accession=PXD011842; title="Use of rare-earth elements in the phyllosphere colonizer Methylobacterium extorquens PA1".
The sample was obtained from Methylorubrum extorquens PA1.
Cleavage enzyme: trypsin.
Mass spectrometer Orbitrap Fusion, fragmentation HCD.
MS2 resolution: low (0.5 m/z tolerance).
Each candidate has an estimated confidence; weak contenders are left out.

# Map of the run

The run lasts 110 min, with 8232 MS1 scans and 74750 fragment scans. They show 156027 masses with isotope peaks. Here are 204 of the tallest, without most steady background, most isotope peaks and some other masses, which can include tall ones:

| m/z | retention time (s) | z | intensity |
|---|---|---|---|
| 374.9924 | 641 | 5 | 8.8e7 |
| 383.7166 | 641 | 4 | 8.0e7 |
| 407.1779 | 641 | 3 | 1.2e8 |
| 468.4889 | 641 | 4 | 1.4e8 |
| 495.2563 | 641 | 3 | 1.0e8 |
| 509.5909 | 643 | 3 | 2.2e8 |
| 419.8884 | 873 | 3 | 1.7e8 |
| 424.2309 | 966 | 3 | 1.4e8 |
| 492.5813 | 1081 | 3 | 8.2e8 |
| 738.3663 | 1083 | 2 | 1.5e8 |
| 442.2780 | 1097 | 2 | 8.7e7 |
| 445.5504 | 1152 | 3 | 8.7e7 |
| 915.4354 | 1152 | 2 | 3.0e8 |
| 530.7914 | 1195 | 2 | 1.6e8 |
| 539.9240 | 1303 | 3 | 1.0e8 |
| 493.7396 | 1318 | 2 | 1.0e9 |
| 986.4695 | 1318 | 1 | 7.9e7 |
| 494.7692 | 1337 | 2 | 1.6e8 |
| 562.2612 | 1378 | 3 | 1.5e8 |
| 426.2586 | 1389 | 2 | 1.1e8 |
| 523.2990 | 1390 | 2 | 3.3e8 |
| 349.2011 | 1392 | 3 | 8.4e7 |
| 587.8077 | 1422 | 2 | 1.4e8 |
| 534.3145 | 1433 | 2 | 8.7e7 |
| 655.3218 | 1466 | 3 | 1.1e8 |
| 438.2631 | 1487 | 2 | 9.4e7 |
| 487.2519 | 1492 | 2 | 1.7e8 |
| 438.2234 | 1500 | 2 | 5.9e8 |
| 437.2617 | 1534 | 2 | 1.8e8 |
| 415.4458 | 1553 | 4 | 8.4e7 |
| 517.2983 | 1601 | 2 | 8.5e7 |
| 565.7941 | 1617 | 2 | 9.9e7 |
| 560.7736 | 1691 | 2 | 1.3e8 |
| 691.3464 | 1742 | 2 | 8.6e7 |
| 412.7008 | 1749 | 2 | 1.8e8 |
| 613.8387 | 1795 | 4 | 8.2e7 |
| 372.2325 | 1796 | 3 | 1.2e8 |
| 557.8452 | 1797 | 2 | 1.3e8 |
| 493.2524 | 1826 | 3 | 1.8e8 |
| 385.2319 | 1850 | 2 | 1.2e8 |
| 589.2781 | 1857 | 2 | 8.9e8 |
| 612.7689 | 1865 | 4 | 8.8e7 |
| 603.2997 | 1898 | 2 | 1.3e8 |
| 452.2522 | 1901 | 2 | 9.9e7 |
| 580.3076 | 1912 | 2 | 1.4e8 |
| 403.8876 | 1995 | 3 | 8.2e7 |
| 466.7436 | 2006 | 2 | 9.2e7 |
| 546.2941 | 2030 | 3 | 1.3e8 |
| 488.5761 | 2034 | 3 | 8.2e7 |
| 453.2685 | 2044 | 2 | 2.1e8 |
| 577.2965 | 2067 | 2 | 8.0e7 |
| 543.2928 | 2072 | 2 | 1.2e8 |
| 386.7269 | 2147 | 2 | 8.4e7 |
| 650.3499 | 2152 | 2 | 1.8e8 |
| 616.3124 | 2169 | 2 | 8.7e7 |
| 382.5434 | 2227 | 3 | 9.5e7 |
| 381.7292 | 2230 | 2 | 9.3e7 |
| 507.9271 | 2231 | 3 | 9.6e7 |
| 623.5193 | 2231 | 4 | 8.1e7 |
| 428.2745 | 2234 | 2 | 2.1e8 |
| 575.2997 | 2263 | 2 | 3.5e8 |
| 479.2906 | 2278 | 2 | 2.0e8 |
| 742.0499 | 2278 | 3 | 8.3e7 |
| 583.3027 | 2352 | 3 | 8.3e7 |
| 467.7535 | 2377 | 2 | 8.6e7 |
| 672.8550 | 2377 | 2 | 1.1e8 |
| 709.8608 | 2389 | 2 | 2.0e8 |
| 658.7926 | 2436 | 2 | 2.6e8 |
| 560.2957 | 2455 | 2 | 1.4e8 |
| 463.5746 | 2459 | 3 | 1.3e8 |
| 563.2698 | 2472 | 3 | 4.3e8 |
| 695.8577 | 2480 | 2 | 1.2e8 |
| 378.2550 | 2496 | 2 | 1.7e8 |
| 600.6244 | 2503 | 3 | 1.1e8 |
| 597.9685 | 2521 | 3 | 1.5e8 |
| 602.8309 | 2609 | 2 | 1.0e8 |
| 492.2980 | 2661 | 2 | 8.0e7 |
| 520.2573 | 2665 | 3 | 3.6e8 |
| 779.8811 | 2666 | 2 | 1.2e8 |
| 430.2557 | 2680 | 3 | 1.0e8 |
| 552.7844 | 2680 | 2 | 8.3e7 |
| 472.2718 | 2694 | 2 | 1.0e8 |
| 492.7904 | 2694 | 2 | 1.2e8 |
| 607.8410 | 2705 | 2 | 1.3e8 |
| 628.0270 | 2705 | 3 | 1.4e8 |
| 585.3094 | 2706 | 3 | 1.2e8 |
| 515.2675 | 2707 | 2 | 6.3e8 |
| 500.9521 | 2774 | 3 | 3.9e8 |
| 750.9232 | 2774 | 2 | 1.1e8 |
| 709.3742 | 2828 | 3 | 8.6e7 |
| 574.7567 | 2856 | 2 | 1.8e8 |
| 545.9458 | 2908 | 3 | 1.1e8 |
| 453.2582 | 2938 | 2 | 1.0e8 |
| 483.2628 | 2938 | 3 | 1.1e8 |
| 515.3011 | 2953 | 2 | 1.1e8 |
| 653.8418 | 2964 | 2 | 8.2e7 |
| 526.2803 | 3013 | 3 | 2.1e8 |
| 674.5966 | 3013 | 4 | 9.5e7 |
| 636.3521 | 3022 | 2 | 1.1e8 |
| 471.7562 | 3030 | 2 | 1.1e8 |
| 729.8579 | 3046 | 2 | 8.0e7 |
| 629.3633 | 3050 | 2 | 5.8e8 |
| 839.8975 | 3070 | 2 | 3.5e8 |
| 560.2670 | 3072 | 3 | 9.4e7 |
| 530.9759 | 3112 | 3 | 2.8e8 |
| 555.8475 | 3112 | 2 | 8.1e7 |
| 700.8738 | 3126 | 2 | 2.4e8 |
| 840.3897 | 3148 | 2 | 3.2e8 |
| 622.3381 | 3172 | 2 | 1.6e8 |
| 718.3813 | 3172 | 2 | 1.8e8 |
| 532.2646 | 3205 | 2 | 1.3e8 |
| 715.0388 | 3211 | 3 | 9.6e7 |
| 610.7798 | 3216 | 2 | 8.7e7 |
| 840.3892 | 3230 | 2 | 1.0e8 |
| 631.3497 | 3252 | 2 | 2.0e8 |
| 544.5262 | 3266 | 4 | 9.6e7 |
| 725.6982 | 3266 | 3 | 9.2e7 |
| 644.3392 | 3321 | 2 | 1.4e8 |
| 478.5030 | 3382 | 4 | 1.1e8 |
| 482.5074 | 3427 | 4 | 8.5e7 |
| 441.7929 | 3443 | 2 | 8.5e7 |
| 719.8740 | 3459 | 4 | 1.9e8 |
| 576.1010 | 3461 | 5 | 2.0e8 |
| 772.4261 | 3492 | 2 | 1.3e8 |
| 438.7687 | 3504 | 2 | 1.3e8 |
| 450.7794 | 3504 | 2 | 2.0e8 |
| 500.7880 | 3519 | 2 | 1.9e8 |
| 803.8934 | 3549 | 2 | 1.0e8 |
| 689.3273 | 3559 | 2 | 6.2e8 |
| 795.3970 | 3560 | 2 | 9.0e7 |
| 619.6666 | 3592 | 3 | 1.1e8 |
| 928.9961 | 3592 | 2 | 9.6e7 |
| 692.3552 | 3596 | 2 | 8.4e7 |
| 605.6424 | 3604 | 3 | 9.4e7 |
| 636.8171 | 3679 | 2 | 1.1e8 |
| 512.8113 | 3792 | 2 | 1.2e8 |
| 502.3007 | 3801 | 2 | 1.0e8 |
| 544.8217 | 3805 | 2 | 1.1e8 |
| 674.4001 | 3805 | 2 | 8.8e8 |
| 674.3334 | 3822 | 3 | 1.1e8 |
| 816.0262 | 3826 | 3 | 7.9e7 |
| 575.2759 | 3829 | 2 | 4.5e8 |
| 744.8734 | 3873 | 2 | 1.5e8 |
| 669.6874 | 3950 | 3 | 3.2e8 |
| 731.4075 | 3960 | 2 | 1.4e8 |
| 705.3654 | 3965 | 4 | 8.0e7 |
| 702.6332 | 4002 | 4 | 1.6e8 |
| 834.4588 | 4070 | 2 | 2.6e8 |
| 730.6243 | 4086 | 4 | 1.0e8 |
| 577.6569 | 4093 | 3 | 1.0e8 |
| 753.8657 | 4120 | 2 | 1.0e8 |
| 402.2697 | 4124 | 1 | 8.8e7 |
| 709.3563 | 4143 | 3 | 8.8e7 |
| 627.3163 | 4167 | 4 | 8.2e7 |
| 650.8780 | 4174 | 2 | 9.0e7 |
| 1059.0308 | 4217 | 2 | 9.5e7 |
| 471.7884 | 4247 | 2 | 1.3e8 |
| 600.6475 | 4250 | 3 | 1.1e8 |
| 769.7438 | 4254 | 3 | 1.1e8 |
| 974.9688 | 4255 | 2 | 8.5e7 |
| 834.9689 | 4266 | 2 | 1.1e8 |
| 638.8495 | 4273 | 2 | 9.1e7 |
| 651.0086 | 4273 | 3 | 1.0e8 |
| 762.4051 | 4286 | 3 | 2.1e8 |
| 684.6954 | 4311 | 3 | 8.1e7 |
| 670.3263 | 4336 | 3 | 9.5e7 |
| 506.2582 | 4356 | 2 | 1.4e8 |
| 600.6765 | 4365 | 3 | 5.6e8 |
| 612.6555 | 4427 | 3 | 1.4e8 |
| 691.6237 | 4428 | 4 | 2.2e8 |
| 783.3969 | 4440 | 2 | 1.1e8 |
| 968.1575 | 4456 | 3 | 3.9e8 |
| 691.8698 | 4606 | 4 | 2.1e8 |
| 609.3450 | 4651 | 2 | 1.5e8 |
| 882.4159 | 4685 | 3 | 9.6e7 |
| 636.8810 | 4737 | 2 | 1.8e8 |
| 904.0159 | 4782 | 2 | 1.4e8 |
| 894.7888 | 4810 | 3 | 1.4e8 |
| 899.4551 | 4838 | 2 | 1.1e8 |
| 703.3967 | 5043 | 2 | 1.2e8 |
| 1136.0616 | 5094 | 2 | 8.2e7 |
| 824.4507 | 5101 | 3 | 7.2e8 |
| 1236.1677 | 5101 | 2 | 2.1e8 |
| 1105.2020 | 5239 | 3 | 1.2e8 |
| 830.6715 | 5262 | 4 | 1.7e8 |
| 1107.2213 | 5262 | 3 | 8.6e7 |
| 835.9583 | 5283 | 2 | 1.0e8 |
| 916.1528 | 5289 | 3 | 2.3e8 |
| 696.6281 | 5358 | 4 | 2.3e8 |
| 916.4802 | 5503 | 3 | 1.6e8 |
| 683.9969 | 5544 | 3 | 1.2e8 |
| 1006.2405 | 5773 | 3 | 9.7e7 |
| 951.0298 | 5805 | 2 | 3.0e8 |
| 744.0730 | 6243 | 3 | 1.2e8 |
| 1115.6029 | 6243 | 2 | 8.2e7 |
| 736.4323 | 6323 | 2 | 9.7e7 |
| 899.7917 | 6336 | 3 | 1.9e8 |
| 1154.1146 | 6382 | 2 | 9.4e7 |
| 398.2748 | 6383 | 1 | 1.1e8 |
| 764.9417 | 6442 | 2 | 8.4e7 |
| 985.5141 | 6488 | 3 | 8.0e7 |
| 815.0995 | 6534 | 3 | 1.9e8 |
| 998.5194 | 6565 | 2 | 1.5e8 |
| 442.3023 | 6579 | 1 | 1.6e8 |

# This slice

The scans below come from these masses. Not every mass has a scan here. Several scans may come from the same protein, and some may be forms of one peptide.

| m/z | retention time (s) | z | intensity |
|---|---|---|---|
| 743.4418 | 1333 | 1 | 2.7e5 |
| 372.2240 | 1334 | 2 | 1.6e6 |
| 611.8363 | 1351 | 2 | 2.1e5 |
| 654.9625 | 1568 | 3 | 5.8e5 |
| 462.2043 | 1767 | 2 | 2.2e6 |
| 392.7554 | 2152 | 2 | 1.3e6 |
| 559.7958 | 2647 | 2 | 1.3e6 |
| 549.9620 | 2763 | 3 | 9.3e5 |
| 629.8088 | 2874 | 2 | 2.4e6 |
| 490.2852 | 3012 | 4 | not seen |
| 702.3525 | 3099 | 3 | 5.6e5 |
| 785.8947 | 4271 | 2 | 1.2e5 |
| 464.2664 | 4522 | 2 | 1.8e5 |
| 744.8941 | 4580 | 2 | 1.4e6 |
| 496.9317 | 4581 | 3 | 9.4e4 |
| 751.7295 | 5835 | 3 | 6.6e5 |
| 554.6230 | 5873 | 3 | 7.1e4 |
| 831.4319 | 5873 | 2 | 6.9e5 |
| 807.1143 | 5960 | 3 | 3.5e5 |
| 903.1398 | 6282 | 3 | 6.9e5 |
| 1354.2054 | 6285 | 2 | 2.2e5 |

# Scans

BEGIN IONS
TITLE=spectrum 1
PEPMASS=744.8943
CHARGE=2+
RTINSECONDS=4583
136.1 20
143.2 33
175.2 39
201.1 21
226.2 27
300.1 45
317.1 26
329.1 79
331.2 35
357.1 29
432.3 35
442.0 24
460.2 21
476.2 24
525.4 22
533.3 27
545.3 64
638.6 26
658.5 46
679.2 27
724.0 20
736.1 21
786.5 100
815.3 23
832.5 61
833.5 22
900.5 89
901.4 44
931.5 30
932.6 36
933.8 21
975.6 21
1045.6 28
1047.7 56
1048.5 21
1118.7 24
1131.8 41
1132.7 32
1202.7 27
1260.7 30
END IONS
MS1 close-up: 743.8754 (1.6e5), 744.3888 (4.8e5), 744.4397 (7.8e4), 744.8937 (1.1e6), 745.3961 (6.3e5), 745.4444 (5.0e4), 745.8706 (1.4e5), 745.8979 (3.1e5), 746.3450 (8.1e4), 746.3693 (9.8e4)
Assignments:
mz,ion
143.2,b2
175.2,y1
317.1,y3
432.3,y4
442.0,y9-H2O(2+)
545.3,y5
658.5,y6
736.1,precursor-H2O(2+)
786.5,y8
900.5,y9
901.4,y9 isotope
1047.7,y10
1048.5,y10 isotope
1118.7,y11
Interpretation: AAIDAFNGAILDAAR (confidence 0.99)

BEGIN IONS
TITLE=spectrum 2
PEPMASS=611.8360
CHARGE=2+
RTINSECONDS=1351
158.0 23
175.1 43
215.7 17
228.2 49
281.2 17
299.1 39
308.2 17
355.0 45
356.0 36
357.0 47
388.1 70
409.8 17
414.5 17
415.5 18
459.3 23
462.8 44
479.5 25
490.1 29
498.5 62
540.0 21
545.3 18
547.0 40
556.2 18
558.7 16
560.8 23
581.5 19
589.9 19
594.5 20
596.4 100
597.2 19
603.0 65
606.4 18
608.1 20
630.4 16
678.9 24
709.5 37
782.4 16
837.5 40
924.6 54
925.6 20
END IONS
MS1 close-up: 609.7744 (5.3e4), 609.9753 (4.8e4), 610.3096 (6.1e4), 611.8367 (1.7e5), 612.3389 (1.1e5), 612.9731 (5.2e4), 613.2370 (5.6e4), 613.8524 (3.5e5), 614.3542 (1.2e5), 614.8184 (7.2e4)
Assignments:
mz,ion
175.1,y1
228.2,b2
281.2,b3-H2O
299.1,b3
459.3,y4
462.8,y8(2+)
498.5,y9(2+)
596.4,y5
603.0,precursor-H2O(2+)
709.5,y6
837.5,y7
924.6,y8
925.6,y8 isotope
Interpretation: LNASQIHNAVR (confidence 0.99)

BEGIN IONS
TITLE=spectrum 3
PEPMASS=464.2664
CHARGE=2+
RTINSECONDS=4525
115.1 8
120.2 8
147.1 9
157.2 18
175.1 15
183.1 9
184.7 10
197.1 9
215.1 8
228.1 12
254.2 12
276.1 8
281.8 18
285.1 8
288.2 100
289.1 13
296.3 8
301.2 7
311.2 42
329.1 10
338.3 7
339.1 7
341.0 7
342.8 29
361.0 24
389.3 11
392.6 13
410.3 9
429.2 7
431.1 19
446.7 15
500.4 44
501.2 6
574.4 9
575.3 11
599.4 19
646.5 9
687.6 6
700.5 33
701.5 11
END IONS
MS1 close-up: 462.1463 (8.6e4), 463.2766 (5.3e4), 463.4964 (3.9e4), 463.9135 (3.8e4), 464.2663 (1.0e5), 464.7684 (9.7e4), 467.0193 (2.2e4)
Assignments:
mz,ion
157.2,y1-H2O
175.1,y1
228.1,b2
285.1,y5-H2O(2+)
288.2,y2
410.3,b4-H2O
500.4,y4
501.2,y4 isotope
700.5,y6
701.5,y6 isotope
Interpretation: LNLSPDLR (confidence 0.98)

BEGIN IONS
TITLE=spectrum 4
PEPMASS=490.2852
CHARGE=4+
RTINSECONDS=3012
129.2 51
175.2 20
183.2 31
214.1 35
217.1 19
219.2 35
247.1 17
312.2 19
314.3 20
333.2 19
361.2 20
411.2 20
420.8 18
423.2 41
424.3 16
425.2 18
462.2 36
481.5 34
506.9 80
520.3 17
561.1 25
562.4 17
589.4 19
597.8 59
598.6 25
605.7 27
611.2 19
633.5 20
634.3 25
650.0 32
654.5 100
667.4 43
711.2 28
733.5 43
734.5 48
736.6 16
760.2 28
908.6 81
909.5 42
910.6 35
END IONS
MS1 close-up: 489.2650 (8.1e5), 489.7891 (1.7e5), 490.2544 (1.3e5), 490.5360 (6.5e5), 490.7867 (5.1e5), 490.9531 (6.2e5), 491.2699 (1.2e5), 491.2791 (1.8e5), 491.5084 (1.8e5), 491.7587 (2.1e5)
Assignments:
mz,ion
175.2,y1
214.1,a2
312.2,y2
411.2,y3
423.2,b5-H2O
462.2,b10(2+)
506.9,y14(3+)
520.3,b6-H2O
597.8,y11(2+)
611.2,y5
633.5,b7-H2O
634.3,b7-NH3
654.5,y12(2+)
711.2,y13(2+)
908.6,y8
909.5,y8 isotope
Interpretation: QLAGAPLLGTKPSLEAVHR (confidence 0.99)

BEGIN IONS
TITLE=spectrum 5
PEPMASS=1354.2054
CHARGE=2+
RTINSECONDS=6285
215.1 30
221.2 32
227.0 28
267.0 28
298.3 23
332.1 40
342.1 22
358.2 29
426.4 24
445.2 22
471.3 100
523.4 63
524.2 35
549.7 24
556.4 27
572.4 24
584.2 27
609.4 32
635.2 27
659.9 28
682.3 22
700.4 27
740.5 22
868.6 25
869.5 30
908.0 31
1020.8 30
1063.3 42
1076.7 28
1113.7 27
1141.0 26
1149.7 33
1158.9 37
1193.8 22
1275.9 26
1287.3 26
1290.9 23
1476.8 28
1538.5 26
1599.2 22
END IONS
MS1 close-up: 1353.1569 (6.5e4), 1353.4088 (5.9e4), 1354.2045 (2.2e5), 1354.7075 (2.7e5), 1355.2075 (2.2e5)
Assignments:
mz,ion
227.0,b2
342.1,b3
426.4,y4
471.3,b4
523.4,y5
556.4,a5
584.2,b5
635.2,y6-NH3
1113.7,a10
Interpretation: LLDEIYPVTPDPTLGLNFGEPPGPR (confidence 0.90)

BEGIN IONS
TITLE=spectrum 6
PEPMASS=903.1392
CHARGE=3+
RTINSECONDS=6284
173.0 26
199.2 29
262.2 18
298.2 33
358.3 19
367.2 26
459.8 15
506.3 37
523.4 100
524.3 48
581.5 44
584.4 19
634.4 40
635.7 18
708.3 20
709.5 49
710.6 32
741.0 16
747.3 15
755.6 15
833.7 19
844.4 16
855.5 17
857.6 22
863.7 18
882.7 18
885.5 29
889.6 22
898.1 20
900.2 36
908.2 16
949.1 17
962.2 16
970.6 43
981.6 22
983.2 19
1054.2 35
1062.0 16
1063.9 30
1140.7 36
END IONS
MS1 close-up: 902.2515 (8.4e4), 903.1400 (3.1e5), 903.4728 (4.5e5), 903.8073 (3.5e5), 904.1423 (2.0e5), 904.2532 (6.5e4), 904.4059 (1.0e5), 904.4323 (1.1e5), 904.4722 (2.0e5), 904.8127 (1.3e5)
Assignments:
mz,ion
199.2,a2
262.2,y5(2+)
523.4,y5
584.4,b5
634.4,y6-H2O
709.5,y7
747.3,b6
844.4,b7
970.6,y9
1140.7,y11
Interpretation: LLDEIYPVTPDPTLGLNFGEPPGPR (confidence 0.90)

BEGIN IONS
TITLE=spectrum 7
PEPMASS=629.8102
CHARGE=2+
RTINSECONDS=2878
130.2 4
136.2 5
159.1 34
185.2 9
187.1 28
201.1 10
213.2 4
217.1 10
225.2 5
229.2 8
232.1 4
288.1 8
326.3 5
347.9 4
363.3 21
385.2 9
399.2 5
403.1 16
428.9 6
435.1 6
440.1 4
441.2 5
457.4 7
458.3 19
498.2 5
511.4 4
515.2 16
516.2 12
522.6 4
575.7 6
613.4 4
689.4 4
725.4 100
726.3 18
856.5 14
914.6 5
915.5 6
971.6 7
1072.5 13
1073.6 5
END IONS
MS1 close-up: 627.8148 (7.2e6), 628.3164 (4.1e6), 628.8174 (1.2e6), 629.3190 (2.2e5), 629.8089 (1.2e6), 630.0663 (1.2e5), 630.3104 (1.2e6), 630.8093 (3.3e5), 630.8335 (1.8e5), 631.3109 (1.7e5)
Assignments:
mz,ion
159.1,a2
187.1,b2
232.1,y2
288.1,b3
363.3,y7(2+)
385.2,b4-H2O
403.1,b4
428.9,y8(2+)
440.1,y4-H2O
441.2,y4-NH3
458.3,y4
498.2,y5-NH3
515.2,y5
613.4,b6-H2O
725.4,y7
856.5,y8
971.6,y9
1072.5,y10
1073.6,y10 isotope
Interpretation: SVTDMPLGPEGR (confidence 0.99)

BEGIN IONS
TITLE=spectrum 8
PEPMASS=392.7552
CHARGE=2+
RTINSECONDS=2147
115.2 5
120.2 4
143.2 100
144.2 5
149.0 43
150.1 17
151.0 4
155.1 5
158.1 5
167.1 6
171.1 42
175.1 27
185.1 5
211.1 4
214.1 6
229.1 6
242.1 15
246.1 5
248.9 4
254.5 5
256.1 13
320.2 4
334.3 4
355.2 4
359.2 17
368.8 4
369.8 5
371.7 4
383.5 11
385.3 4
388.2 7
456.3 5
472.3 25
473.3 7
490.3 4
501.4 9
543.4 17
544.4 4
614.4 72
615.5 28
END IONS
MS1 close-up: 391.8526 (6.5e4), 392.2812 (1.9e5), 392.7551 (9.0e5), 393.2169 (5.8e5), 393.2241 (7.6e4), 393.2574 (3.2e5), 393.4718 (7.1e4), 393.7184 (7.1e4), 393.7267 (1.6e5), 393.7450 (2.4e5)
Assignments:
mz,ion
143.2,a2
158.1,y1-NH3
171.1,b2
175.1,y1
214.1,a3
229.1,y2-NH3
242.1,b3
246.1,y2
359.2,y3
472.3,y4
473.3,y4 isotope
543.4,y5
544.4,y5 isotope
614.4,y6
615.5,y6 isotope
Interpretation: AVAALIAR (confidence 0.99)

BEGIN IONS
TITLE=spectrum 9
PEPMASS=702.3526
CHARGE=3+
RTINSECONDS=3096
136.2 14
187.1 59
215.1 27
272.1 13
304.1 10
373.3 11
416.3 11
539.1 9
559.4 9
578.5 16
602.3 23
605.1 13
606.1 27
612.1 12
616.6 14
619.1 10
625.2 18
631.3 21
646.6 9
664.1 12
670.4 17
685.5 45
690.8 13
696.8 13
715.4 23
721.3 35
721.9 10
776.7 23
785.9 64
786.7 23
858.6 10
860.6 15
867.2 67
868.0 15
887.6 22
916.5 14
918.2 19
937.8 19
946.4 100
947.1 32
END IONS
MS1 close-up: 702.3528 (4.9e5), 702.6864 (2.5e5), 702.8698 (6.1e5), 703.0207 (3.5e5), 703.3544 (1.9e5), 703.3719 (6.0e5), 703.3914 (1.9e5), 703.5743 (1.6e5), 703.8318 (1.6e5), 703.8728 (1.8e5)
Assignments:
mz,ion
136.2,Imm-Y
187.1,a2
215.1,b2
272.1,b3
373.3,b4 or y6(2+)
578.5,y14(3+)
606.1,y10(2+)
612.1,y15(3+)
631.3,y16(3+)
664.1,y17(3+)
670.4,y11(2+)
721.3,y12(2+)
785.9,y13(2+)
858.6,y7
867.2,y14(2+)
946.4,y16(2+)
Interpretation: DVGTYETEHNTLFGPIRR (confidence 0.99)

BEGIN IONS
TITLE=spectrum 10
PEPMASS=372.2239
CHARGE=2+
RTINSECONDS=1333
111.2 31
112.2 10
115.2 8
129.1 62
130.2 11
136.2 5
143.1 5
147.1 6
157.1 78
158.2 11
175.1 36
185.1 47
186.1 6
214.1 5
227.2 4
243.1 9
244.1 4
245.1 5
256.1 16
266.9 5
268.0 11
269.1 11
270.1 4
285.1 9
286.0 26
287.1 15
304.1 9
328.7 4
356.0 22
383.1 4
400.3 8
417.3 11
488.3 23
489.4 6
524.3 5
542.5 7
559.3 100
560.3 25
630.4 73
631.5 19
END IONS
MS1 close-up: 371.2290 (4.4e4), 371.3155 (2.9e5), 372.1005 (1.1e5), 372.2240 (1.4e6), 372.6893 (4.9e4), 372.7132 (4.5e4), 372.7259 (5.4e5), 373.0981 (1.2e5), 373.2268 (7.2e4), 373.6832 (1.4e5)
Assignments:
mz,ion
157.1,a2 or y1-H2O
175.1,y1
185.1,b2
256.1,b3
304.1,y2
417.3,y3
488.3,y4
489.4,y4 isotope
559.3,y5
560.3,y5 isotope
630.4,y6
631.5,y6 isotope
Interpretation: IAAALER (confidence 0.90) / LAAALER (confidence 0.10)

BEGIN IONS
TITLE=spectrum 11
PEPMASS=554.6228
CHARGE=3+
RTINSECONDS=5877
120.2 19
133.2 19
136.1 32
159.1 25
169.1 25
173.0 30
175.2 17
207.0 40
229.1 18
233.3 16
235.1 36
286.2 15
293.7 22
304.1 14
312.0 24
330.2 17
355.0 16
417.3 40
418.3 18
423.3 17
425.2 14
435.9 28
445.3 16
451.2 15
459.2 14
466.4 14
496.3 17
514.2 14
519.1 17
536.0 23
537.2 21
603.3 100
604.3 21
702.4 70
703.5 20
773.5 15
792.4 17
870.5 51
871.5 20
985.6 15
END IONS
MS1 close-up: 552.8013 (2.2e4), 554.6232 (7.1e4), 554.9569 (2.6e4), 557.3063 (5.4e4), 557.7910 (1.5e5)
Assignments:
mz,ion
136.1,Imm-Y
159.1,Imm-W
175.2,y1
207.0,a2
235.1,b2
286.2,y2-H2O
304.1,y2
330.2,b3-H2O
417.3,y3
435.9,y7(2+)
445.3,b8(2+) or b4-H2O
603.3,y4
604.3,y4 isotope
702.4,y5
703.5,y5 isotope
773.5,y6
792.4,b7
870.5,y7
871.5,y7 isotope
985.6,y8
Interpretation: AYIDTLDPAVWLER (confidence 0.99)

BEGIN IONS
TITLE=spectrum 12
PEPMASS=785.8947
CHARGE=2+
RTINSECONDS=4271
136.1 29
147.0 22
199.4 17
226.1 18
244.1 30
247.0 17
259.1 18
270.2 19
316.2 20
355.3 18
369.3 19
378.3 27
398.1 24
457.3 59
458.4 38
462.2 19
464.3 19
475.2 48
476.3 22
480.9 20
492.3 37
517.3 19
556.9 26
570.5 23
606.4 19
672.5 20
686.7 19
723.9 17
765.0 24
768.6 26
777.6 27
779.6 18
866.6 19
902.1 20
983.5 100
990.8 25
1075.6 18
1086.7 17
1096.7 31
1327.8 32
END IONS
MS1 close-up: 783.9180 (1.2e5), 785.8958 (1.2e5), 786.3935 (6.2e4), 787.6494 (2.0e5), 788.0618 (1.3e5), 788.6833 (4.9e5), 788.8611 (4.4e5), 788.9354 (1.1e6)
Assignments: none made
Interpretation: unassigned

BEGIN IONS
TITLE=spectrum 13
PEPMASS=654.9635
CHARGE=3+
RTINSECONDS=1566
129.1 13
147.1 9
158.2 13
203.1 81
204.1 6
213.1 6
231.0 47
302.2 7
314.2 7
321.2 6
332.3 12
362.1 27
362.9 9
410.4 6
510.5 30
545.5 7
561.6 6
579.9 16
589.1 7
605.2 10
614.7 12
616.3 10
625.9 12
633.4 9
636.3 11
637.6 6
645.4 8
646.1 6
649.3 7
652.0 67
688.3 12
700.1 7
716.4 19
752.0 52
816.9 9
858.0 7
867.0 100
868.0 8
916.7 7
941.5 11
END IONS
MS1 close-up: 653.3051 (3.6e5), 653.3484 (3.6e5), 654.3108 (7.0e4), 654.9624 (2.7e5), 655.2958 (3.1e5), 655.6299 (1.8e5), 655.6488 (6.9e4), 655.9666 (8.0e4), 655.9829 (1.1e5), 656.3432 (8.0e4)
Assignments:
mz,ion
129.1,y1-H2O
147.1,y1
203.1,a2
213.1,b2-H2O
231.0,b2
314.2,b3-H2O
332.3,b3
362.1,y4
510.5,y10(2+)
652.0,y13(2+)
716.4,y14(2+)
752.0,y15(2+)
816.9,y16(2+)
858.0,y17-H2O(2+)
867.0,y17(2+)
916.7,y18(2+)
Interpretation: MVTEAEPADADREADAGSK (confidence 0.99)

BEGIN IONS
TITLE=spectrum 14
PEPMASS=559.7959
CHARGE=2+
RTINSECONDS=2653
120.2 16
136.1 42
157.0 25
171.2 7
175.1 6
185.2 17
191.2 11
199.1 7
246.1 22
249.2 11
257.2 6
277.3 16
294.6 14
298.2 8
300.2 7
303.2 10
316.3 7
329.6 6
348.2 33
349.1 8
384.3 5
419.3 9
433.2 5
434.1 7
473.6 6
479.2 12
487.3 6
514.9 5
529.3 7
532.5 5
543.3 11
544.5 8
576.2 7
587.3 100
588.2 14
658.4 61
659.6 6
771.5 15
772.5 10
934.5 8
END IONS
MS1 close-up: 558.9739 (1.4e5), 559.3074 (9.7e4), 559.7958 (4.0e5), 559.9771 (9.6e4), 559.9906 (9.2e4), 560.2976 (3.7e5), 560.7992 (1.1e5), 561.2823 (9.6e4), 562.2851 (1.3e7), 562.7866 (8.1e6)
Assignments:
mz,ion
136.1,Imm-Y
157.0,a2 or y1-H2O
175.1,y1
185.2,b2
246.1,y2
294.6,y5(2+)
348.2,b3
433.2,a4
532.5,b5
587.3,y5
588.2,y5 isotope
658.4,y6
659.6,y6 isotope
771.5,y7
934.5,y8
Interpretation: LAYLAPEDAR (confidence 0.99)

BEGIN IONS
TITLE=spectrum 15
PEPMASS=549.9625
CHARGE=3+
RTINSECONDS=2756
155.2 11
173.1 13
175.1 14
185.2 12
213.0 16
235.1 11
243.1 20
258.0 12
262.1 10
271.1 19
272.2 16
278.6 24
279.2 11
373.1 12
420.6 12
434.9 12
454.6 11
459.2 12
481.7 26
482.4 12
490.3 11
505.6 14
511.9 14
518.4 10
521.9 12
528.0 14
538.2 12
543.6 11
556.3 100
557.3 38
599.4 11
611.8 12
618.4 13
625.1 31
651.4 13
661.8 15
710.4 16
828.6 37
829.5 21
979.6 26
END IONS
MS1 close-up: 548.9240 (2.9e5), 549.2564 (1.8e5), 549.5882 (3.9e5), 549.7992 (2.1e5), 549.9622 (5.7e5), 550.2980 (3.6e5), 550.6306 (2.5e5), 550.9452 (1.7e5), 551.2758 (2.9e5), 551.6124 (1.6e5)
Assignments:
mz,ion
175.1,y1
258.0,b3
454.6,b10(2+)
459.2,y3
490.3,b11(2+)
528.0,y9(2+)
556.3,y4
557.3,y4 isotope
625.1,y11(2+)
651.4,y5-H2O or y12-H2O(2+)
979.6,b11
Interpretation: SGIAAHGLSNALPHFR (confidence 0.99)

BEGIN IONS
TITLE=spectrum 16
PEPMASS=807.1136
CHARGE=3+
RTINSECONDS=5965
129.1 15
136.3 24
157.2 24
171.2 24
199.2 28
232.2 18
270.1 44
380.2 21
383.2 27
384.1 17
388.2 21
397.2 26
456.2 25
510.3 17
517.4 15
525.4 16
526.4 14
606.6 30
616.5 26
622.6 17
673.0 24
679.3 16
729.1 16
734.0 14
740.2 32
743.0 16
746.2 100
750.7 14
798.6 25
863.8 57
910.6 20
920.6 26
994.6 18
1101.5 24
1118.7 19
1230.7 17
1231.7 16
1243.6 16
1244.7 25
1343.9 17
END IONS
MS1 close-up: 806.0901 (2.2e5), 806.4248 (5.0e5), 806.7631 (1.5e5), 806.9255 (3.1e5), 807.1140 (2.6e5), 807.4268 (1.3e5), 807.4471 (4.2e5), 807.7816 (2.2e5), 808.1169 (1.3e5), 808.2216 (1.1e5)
Assignments:
mz,ion
136.3,Imm-Y
157.2,a2 or y1-H2O
232.2,y2
388.2,y4
510.3,b5
525.4,y5
622.6,y12(2+)
679.3,y13(2+)
734.0,y14-H2O(2+)
740.2,y21-H2O(3+) or y21-NH3(3+)
743.0,y14(2+)
863.8,y16(2+)
910.6,y9
1243.6,y12
Interpretation: AIPNNAILQQLGYLANSLHGVGR (confidence 0.90)

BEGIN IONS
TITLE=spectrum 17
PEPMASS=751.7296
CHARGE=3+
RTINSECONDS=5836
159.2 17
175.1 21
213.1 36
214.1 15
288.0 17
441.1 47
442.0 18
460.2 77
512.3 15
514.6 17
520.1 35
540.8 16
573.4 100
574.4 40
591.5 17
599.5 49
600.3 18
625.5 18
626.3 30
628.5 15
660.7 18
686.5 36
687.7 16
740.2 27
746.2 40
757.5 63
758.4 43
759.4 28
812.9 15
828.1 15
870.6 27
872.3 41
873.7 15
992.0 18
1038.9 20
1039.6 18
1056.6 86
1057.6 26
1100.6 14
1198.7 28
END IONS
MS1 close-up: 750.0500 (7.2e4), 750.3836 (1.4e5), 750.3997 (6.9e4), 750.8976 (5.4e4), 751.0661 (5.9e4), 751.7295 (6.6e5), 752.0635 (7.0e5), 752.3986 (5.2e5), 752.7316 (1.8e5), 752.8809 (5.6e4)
Assignments:
mz,ion
175.1,y1
460.2,y4
573.4,y5
574.4,y5 isotope
599.5,y11(2+)
628.5,b5
686.5,y6
746.2,precursor-H2O(3+)
757.5,y7 or b6
870.6,b7
872.3,y8
1039.6,b9-NH3
1056.6,b9
1057.6,b9 isotope
1100.6,y10
Interpretation: QLDRDEIGEPDLDALLATLR (confidence 0.99)

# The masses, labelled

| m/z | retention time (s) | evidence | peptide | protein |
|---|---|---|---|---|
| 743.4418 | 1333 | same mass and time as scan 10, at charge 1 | IAAALER | Phosphoenolpyruvate carboxylase (A0A2N9AJ52) |
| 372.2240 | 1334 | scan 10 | IAAALER | Phosphoenolpyruvate carboxylase (A0A2N9AJ52) |
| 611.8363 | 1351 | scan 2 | LNASQIHNAVR | Phosphoenolpyruvate carboxylase (A0A2N9AJ52) |
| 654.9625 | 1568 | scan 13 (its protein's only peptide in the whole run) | MVTEAEPADADREADAGSK | UPF0104 family protein (A0A1S1NVD0) (rests on one peptide) |
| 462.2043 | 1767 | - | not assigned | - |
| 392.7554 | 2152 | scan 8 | AVAALIAR | Phosphoenolpyruvate carboxylase (A0A2N9AJ52) |
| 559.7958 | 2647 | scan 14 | LAYLAPEDAR | Phosphoenolpyruvate carboxylase (A0A2N9AJ52) |
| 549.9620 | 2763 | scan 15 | SGIAAHGLSNALPHFR | Phosphoenolpyruvate carboxylase (A0A2N9AJ52) |
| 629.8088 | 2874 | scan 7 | SVTDMPLGPEGR | Dihydroorotate dehydrogenase (A0A2N9ASU6) |
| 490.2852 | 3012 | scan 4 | QLAGAPLLGTKPSLEAVHR | Phosphoenolpyruvate carboxylase (A0A2N9AJ52) |
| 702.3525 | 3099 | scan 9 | DVGTYETEHNTLFGPIRR | Phosphoenolpyruvate carboxylase (A0A2N9AJ52) |
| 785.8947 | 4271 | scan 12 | not assigned | - |
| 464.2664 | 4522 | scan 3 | LNLSPDLR | Phosphoenolpyruvate carboxylase (A0A2N9AJ52) |
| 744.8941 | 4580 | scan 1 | AAIDAFNGAILDAAR | Phosphoenolpyruvate carboxylase (A0A2N9AJ52) |
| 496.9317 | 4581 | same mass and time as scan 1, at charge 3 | AAIDAFNGAILDAAR | Phosphoenolpyruvate carboxylase (A0A2N9AJ52) |
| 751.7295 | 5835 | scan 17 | QLDRDEIGEPDLDALLATLR | Phosphoenolpyruvate carboxylase (A0A2N9AJ52) |
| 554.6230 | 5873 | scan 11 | AYIDTLDPAVWLER | Phosphoenolpyruvate carboxylase (A0A2N9AJ52) |
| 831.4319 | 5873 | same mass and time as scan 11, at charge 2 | AYIDTLDPAVWLER | Phosphoenolpyruvate carboxylase (A0A2N9AJ52) |
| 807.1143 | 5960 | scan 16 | AIPNNAILQQLGYLANSLHGVGR | Phosphoenolpyruvate carboxylase (A0A2N9AJ52) |
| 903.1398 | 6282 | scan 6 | LLDEIYPVTPDPTLGLNFGEPPGPR | Phosphoenolpyruvate carboxylase (A0A2N9AJ52) |
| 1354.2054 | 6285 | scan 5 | LLDEIYPVTPDPTLGLNFGEPPGPR | Phosphoenolpyruvate carboxylase (A0A2N9AJ52) |

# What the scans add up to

- Scans 1, 2, 3, 4, 5, 6, 8, 9, 10, 11, 14, 15, 16 and 17: 13 peptides of Phosphoenolpyruvate carboxylase (TK0001_0777, A0A2N9AJ52, Methylorubrum extorquens). These scans cover residues 68-87, 161-168, 214-228, 306-324, 368-394, 593-602, 739-761, 801-814, 830-844 and 921-963 of its 983 residues.